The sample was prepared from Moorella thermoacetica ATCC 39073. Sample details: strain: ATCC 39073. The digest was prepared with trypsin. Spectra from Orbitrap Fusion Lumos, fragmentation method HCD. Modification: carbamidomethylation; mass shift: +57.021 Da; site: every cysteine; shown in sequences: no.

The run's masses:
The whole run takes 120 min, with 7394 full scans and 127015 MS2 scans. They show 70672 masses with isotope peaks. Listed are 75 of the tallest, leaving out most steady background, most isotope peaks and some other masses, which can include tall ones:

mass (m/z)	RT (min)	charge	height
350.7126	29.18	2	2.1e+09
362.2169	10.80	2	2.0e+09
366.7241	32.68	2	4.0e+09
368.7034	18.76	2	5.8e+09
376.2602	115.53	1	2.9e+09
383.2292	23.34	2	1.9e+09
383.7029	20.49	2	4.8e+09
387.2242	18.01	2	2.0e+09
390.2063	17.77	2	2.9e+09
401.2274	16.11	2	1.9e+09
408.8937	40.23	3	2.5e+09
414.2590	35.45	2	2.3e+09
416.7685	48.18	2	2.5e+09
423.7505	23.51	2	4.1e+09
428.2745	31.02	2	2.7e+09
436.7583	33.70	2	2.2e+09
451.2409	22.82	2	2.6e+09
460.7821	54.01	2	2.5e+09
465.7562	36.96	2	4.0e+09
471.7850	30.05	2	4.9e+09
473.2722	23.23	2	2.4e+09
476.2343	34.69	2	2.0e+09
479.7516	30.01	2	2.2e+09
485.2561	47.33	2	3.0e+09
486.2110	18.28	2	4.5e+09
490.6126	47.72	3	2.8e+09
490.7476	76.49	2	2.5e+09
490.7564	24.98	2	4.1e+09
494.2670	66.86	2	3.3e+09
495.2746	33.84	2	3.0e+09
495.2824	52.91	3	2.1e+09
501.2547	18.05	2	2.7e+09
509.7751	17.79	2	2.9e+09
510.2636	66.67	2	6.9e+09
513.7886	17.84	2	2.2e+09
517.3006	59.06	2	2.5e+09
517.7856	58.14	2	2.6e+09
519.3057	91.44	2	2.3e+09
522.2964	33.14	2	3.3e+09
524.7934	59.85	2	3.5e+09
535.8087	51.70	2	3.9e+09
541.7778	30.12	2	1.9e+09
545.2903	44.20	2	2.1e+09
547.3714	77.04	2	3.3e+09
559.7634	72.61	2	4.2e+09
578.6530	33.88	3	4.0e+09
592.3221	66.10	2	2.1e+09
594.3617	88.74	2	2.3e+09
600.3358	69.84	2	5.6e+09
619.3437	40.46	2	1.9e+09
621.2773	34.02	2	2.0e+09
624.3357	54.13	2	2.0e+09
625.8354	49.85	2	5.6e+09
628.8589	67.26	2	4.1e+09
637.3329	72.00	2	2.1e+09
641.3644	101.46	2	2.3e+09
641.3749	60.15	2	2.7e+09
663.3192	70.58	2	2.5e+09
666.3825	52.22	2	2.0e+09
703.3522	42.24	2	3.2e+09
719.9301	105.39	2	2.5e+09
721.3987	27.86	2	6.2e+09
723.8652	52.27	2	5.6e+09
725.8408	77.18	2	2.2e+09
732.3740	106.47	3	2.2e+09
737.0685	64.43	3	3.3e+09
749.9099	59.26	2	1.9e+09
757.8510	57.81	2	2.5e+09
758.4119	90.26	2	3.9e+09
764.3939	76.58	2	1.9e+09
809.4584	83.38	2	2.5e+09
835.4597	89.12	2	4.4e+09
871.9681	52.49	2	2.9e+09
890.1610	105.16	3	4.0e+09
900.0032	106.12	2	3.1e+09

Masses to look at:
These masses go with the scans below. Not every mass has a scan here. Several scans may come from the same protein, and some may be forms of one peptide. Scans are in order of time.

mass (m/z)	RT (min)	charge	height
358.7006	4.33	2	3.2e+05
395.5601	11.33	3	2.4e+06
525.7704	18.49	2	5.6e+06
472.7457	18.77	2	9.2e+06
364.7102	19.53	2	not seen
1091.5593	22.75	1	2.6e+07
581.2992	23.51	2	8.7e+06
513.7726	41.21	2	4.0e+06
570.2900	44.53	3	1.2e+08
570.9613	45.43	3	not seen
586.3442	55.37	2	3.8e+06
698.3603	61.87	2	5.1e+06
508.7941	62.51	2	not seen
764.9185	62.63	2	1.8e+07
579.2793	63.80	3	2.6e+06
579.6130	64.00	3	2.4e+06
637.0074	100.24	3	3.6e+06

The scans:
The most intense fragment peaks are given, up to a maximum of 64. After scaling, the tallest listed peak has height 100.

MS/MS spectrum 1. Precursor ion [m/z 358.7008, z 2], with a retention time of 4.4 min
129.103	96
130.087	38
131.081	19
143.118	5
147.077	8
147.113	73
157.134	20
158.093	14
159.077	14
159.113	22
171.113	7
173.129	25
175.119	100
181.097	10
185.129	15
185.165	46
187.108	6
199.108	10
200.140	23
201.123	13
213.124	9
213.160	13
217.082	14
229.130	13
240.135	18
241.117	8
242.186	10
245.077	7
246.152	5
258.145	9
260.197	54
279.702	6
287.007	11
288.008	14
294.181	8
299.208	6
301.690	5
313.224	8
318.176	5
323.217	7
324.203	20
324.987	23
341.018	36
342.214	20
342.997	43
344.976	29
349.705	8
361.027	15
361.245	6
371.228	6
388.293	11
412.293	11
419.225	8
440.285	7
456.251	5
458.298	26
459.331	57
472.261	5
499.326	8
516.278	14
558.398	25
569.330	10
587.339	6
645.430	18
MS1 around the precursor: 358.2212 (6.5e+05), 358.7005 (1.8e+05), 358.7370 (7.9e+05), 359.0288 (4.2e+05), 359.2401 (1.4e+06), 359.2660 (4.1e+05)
Annotated peaks: 129.10 (y1-H2O); 147.11 (y1); 130.09 (y1-NH3); 173.13 (a2); 516.28 (y6); 201.12 (b2); 419.23 (y5); 187.11 (y2-NH3); 318.18 (y4); 456.25 (b5)
Top hit: TVPTGGGK
Certainty: firm

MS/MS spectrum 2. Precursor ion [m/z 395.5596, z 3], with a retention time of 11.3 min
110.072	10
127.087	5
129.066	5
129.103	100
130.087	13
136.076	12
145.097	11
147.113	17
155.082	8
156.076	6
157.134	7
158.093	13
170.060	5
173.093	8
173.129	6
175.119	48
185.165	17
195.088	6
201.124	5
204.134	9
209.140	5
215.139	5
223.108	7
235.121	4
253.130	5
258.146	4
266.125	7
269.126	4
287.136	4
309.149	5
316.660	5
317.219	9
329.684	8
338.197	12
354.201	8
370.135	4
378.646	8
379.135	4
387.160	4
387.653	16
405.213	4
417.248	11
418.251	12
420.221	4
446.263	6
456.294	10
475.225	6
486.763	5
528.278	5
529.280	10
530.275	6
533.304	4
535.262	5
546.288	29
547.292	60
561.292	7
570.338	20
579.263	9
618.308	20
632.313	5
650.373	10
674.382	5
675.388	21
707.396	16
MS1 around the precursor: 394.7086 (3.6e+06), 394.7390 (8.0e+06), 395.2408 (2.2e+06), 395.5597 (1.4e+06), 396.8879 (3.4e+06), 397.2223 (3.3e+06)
Annotated peaks: 175.12 (y1); 570.34 (y6); 185.17 (a2); 707.40 (y7); 158.09 (y1-NH3); 456.29 (y4); 110.07 (immonium H); 354.20 (y7^2); 266.13 (internal AGH); 486.76 (y10^2)
Top hit: VIAGHHGGLPAR
Certainty: fair

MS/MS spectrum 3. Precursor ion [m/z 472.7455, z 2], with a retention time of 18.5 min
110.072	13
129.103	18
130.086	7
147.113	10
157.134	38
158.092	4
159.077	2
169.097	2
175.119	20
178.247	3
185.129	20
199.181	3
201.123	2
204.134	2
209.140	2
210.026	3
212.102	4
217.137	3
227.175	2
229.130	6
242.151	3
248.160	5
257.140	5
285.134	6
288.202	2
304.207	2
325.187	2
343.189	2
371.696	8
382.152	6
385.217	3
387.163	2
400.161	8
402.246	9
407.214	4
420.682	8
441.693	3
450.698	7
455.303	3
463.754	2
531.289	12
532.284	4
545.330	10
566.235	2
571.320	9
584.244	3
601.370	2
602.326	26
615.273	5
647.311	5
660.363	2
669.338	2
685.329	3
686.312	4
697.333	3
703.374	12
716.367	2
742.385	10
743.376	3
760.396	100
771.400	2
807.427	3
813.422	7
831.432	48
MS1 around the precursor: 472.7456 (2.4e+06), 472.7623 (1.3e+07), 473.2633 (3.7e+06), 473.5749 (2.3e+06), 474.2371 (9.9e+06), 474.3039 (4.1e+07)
Annotated peaks: 129.10 (y1-H2O); 110.07 (immonium H); 147.11 (y1); 545.33 (y5); 400.16 (b3); 130.09 (y1-NH3); 285.13 (b2); 382.15 (b3-H2O); 248.16 (y2); 257.14 (a2); 584.24 (b5); 807.43 (y7); 697.33 (b6); 566.24 (b5-H2O); 669.34 (a6); 660.36 (y6)
Top hit: HFDPSLTK
Certainty: firm

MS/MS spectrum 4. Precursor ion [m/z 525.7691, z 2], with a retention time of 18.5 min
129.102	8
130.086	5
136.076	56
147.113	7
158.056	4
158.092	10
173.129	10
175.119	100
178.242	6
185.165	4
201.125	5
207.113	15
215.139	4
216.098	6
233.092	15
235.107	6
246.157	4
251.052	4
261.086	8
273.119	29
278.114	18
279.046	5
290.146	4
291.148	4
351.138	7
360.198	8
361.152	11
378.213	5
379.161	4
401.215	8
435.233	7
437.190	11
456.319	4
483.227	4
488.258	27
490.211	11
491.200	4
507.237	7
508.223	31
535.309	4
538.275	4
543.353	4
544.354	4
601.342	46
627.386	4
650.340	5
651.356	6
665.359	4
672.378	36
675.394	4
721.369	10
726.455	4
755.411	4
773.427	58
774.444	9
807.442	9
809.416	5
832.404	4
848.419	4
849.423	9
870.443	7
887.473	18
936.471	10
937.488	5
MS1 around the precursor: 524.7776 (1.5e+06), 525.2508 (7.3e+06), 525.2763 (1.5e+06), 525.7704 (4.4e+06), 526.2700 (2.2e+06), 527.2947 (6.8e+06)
Annotated peaks: 175.12 (y1); 773.43 (y7); 136.08 (immonium Y); 601.34 (y5); 672.38 (y6); 488.26 (y4); 887.47 (y8); 278.11 (b2); 361.15 (b3-H2O); 158.09 (y1-NH3); 360.20 (y3); 261.09 (b2-NH3); 870.44 (y8-NH3); 435.23 (y8-H2O^2); 216.10 (internal NT); 378.21 (y7-H2O^2); 379.16 (b3); 246.16 (y2); 755.41 (y7-H2O)
Top hit: YNTALQNAR
Certainty: firm

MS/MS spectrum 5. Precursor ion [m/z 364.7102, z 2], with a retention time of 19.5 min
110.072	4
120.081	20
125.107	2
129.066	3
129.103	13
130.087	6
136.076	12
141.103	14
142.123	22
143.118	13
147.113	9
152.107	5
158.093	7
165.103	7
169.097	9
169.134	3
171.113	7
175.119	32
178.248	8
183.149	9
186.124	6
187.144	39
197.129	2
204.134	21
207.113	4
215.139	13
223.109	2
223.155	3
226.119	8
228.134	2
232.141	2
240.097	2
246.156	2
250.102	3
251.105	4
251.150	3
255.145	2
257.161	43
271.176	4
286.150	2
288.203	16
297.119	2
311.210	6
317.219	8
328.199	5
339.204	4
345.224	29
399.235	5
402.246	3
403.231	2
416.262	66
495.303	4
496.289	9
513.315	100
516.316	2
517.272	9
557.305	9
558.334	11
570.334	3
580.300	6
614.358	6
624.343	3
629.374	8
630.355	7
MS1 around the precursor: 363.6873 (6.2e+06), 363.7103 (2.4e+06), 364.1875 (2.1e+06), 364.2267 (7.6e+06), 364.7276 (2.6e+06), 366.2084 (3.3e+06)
Annotated peaks: 175.12 (y1); 288.20 (y2); 517.27 (y5); 183.15 (a2); 158.09 (y1-NH3); 630.36 (y6); 271.18 (y2-NH3); 403.23 (y3)
Top hit: PIGGDLR with an M+1 precursor
Certainty: tentative

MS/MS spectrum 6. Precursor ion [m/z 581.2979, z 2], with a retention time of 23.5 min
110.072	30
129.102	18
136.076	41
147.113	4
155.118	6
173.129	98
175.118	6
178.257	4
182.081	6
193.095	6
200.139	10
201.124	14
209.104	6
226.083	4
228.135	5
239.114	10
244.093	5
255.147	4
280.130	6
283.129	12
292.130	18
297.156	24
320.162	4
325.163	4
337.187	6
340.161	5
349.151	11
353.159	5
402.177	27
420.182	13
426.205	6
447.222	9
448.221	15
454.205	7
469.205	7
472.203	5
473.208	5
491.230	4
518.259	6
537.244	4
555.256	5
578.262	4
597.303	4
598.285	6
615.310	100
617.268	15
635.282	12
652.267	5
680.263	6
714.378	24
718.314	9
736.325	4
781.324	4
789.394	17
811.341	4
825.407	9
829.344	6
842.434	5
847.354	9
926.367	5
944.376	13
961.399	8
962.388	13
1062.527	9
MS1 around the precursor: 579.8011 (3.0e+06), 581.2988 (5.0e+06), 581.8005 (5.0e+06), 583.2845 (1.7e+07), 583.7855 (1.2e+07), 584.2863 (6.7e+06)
Annotated peaks: 615.31 (y6); 136.08 (immonium Y); 714.38 (y7); 129.10 (a2); 448.22 (b4); 349.15 (internal GYQ); 1062.53 (y10); 447.22 (y4); 825.41 (y8-NH3); 469.21 (internal PAGNE); 598.29 (y6-NH3); 518.26 (y5); 340.16 (internal PAGN); 842.43 (y8); 597.30 (y6-H2O); 147.11 (y1); 320.16 (b3)
Top hit: VGYQVPAGNEK
Certainty: firm

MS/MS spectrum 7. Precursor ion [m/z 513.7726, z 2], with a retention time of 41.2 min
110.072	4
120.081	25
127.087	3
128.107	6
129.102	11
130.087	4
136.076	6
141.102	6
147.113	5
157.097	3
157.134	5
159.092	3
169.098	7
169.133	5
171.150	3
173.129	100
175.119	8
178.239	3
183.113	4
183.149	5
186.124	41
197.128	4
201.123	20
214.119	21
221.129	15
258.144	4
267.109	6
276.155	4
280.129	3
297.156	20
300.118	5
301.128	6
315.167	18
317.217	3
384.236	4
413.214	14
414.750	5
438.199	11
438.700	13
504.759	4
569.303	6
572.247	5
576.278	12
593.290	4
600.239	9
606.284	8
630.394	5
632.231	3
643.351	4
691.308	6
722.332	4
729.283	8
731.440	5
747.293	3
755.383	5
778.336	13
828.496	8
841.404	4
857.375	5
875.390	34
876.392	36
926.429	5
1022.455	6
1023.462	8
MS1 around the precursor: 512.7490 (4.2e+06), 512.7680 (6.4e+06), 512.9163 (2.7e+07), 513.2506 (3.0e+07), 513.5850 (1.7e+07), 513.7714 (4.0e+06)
Annotated peaks: 186.12 (y2-H2O); 129.10 (y1-H2O); 569.30 (y5); 755.38 (y6); 147.11 (y1); 130.09 (y1-NH3); 110.07 (immonium H); 504.76 (parent-H2O^2); 276.16 (y5-H2O^2); 159.09 (immonium W); 317.22 (y3)
Top hit: TGLWHDLGK
Certainty: good
Looks chimeric with: TVNVTFPSDYHEK [z=3] - 201.12 (b2); 315.17 (b3); 413.21 (y3); 576.28 (y4); 691.31 (y5); 778.34 (y6); 875.39 (y7); 1022.46 (y8)

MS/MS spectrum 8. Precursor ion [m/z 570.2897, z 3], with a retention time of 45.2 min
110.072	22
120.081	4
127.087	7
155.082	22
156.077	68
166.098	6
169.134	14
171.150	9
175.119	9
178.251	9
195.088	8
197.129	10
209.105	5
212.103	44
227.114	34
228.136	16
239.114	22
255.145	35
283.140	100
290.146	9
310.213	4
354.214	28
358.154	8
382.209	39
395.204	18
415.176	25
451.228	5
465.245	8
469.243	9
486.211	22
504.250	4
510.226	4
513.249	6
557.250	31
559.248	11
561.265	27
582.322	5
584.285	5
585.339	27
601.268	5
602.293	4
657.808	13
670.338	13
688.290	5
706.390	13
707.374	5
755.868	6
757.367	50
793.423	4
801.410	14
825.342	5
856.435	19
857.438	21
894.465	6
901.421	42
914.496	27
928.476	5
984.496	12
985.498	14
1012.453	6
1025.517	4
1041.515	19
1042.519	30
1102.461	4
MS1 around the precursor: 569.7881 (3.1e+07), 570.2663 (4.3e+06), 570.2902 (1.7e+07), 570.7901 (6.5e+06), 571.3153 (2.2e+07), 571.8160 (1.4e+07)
Annotated peaks: 110.07 (immonium H); 657.81 (y11^2); 559.25 (y5); 171.15 (a2); 290.15 (y2); 175.12 (y1); 755.87 (y13^2); 601.27 (y10^2); 688.29 (y6); 825.34 (y7); 504.25 (y13^3); 1102.46 (y9)
Top hit: VVPVIVNYHEGPDDR
Certainty: good

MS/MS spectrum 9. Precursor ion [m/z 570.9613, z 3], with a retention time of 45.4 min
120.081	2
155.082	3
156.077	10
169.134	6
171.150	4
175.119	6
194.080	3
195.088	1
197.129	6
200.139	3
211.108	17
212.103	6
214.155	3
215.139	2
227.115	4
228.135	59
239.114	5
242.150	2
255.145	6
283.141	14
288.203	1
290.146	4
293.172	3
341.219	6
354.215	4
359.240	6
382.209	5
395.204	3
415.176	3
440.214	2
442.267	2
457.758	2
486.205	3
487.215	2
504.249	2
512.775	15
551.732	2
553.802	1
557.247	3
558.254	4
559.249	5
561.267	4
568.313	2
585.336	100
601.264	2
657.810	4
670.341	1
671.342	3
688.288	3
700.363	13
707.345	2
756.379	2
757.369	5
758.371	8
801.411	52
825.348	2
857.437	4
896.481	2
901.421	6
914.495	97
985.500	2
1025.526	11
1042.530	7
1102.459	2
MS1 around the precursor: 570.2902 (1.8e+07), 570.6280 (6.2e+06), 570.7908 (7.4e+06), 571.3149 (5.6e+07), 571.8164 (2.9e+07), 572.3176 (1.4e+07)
Annotated peaks: 175.12 (y1); 559.25 (y5); 657.81 (y11^2); 290.15 (y2); 171.15 (a2); 688.29 (y6); 825.35 (y7); 601.26 (y10^2); 504.25 (y13^3); 1102.46 (y9); 551.73 (y9^2); 707.35 (y12^2)
Top hit: VVPVIVNYHEGPDDR with an M+2 precursor
Certainty: good

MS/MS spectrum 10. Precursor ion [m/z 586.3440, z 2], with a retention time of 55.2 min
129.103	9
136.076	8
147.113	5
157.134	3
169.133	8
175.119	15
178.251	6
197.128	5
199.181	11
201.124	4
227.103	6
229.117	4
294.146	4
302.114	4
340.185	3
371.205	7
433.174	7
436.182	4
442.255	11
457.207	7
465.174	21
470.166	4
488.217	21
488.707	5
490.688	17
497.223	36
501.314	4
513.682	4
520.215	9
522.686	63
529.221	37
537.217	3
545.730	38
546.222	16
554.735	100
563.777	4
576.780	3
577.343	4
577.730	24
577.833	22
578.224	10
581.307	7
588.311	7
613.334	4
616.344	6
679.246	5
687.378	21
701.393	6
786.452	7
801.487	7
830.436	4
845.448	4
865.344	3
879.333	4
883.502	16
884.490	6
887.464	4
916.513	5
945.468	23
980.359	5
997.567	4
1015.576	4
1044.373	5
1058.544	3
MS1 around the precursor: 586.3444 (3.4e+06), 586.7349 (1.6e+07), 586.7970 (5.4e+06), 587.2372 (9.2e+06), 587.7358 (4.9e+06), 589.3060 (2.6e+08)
Annotated peaks: 577.83 (parent-NH3^2); 175.12 (y1); 801.49 (y7); 371.21 (b3); 884.49 (b8); 916.51 (y8); 997.57 (b9); 1015.58 (y9); 613.33 (b5); 577.34 (parent-H2O^2)
Top hit: RVDELISALR
Certainty: good

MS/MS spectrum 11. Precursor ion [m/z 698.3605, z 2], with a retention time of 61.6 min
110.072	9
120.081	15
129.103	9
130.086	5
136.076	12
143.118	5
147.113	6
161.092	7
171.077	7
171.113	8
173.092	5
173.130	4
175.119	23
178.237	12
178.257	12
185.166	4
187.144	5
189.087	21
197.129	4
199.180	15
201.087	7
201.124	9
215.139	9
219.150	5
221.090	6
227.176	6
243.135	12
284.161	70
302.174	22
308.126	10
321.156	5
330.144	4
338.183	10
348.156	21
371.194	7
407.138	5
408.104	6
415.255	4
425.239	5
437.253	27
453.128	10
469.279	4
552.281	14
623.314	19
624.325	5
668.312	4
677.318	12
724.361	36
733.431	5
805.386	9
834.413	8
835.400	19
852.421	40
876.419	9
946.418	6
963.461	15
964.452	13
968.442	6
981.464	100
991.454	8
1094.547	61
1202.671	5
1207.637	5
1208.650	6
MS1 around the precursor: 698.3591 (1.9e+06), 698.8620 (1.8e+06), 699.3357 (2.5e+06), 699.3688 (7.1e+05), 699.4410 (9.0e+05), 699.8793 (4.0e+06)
Annotated peaks: 981.46 (y8); 284.16 (b3-H2O); 1094.55 (y9); 852.42 (y7); 724.36 (y6); 437.25 (y3); 175.12 (y1); 302.17 (b3); 189.09 (b2); 835.40 (y7-NH3); 623.31 (y5); 963.46 (y8-H2O); 199.18 (internal II-CO); 552.28 (y4); 964.45 (y8-NH3); 136.08 (immonium Y); 243.14 (internal IE); 338.18 (y2); 215.14 (internal IE-CO); 201.12 (internal SI); 834.41 (y7-H2O); 161.09 (a2); 171.08 (b2-H2O); 371.19 (internal IEQ); 1208.65 (y10 iso1); 227.18 (internal II); 321.16 (y2-NH3); 173.09 (internal TA); 1207.64 (y10); 415.26 (b4); 173.13 (internal SI-CO)
Top hit: TSIIEQTADVYR
Certainty: firm

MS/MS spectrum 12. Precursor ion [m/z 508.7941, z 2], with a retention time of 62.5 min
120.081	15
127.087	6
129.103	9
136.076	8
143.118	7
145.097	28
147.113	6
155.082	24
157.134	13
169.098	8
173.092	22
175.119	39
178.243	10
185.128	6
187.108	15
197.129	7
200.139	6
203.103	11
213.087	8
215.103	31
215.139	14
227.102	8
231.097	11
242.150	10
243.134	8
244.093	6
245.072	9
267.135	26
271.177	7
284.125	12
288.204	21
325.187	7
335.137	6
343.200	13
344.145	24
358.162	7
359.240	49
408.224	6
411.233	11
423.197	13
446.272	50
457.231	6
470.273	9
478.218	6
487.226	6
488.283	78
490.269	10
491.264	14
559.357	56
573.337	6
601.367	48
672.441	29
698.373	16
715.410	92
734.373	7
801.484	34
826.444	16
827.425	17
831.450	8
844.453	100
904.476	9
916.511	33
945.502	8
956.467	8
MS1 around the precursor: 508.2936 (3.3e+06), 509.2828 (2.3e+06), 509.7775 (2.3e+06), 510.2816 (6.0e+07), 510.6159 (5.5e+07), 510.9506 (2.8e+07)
Annotated peaks: 559.36 (y5); 446.27 (y4); 359.24 (y3); 175.12 (y1); 801.48 (y7); 916.51 (y8); 215.10 (b2); 672.44 (y6); 344.15 (b3); 288.20 (y2); 187.11 (a2); 271.18 (y2-NH3); 358.16 (internal DEL); 457.23 (b4)
Top hit: VDELISALR with an M+1 precursor
Certainty: firm

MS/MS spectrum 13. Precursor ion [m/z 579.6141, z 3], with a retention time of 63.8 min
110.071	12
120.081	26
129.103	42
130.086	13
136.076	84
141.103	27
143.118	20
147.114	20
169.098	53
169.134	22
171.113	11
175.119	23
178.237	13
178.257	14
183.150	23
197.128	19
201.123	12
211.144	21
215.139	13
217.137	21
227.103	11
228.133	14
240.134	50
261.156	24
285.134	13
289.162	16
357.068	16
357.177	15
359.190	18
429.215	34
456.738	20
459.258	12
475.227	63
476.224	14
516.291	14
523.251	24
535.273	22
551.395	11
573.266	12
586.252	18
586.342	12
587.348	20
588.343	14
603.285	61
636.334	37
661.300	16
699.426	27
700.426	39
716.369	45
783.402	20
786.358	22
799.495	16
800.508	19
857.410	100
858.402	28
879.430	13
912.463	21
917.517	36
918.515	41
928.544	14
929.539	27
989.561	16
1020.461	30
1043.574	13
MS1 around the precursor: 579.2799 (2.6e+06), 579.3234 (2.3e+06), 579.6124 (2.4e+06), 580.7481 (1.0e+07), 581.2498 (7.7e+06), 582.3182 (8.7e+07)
Annotated peaks: 136.08 (immonium Y); 475.23 (y5); 603.29 (y6); 716.37 (y7); 1020.46 (b8); 120.08 (immonium F); 175.12 (y1); 786.36 (b6); 289.16 (y3); 285.13 (b2); 879.43 (y8); 110.07 (immonium H); 573.27 (internal PEFQA)
Top hit: FHPEFQAYLQGEGGR with an M+1 precursor
Certainty: firm

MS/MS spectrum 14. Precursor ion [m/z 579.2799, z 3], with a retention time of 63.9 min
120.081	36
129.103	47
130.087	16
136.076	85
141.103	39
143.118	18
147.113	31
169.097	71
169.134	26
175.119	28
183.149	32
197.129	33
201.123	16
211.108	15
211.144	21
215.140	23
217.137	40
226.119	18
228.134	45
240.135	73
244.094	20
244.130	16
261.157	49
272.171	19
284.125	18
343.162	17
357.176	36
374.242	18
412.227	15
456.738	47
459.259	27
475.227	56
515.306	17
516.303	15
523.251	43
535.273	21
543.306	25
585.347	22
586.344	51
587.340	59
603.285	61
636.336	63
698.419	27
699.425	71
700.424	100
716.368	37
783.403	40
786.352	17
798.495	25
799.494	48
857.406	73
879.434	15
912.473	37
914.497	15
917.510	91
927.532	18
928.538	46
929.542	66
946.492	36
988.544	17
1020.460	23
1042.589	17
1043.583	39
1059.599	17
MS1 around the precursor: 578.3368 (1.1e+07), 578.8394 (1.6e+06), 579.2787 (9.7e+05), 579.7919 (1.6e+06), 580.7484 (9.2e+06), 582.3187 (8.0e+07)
Annotated peaks: 136.08 (immonium Y); 603.29 (y6); 475.23 (y5); 716.37 (y7); 120.08 (immonium F); 175.12 (y1); 1020.46 (b8); 786.35 (b6); 879.43 (y8)
Top hit: FHPEFQAYLQGEGGR
Certainty: good

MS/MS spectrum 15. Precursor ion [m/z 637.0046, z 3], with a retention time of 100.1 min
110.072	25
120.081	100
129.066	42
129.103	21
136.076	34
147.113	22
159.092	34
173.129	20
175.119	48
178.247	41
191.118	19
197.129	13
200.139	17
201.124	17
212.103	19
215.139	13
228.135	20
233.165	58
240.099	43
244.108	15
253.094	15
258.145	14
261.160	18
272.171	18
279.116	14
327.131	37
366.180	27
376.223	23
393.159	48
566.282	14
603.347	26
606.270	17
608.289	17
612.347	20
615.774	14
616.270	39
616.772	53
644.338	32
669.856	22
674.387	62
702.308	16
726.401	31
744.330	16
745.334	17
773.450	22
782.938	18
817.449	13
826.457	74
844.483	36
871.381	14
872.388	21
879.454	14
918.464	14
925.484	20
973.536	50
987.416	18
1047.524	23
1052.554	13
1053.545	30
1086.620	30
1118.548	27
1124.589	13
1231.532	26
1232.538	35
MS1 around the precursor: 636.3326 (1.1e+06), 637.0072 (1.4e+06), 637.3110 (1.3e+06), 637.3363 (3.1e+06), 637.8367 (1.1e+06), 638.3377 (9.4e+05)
Annotated peaks: 826.46 (y15^2); 674.39 (y6); 973.54 (y9); 240.10 (b2-H2O); 327.13 (b3-H2O); 844.48 (y8); 726.40 (y13^2); 1086.62 (y10); 366.18 (internal LDH); 1118.55 (b10-H2O); 603.35 (y5); 110.07 (immonium H); 1047.52 (b9-H2O); 376.22 (y3); 147.11 (y1); 773.45 (y7); 669.86 (y12^2); 129.10 (y1-H2O); 612.35 (y11^2); 782.94 (y14^2); 918.46 (b8-H2O); 258.15 (y2-NH3); 817.45 (y15-H2O^2)
Top hit: EQSLLDHLEAVANLTQK
Certainty: firm

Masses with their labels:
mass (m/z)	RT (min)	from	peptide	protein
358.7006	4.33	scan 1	TVPTGGGK	CRISPR-associated helicase, Cas3 family (Q2RL61)
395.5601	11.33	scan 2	VIAGHHGGLPAR (uncertain)	CRISPR-associated helicase, Cas3 family (Q2RL61), if the peptide is right
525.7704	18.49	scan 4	YNTALQNAR	CRISPR-associated helicase, Cas3 family (Q2RL61)
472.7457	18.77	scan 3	HFDPSLTK	CRISPR-associated helicase, Cas3 family (Q2RL61)
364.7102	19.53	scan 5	PIGGDLR with an M+1 precursor (uncertain)	-
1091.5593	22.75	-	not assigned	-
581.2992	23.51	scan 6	VGYQVPAGNEK	CRISPR-associated helicase, Cas3 family (Q2RL61)
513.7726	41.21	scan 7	TGLWHDLGK	CRISPR-associated helicase, Cas3 family (Q2RL61)
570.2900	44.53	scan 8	VVPVIVNYHEGPDDR	CRISPR-associated helicase, Cas3 family (Q2RL61)
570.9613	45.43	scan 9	VVPVIVNYHEGPDDR with an M+2 precursor	CRISPR-associated helicase, Cas3 family (Q2RL61)
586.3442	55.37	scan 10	RVDELISALR	CRISPR-associated helicase, Cas3 family (Q2RL61)
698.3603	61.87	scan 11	TSIIEQTADVYR	CRISPR-associated helicase, Cas3 family (Q2RL61)
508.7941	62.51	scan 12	VDELISALR with an M+1 precursor	CRISPR-associated helicase, Cas3 family (Q2RL61)
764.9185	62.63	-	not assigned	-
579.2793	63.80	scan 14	FHPEFQAYLQGEGGR	CRISPR-associated helicase, Cas3 family (Q2RL61)
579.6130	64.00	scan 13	FHPEFQAYLQGEGGR with an M+1 precursor	CRISPR-associated helicase, Cas3 family (Q2RL61)
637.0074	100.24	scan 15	EQSLLDHLEAVANLTQK	CRISPR-associated helicase, Cas3 family (Q2RL61)

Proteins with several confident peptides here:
- Scans 1, 3, 4, 6, 7, 8, 9, 10, 11, 12, 13, 14 and 15: 11 peptides of CRISPR-associated helicase, Cas3 family (Moth_0498, Q2RL61). These scans cover residues 15-31, 45-68, 118-126, 180-187, 242-249, 276-287, 430-440 and 635-659 of its 724 residues. Scan 2 may belong here too.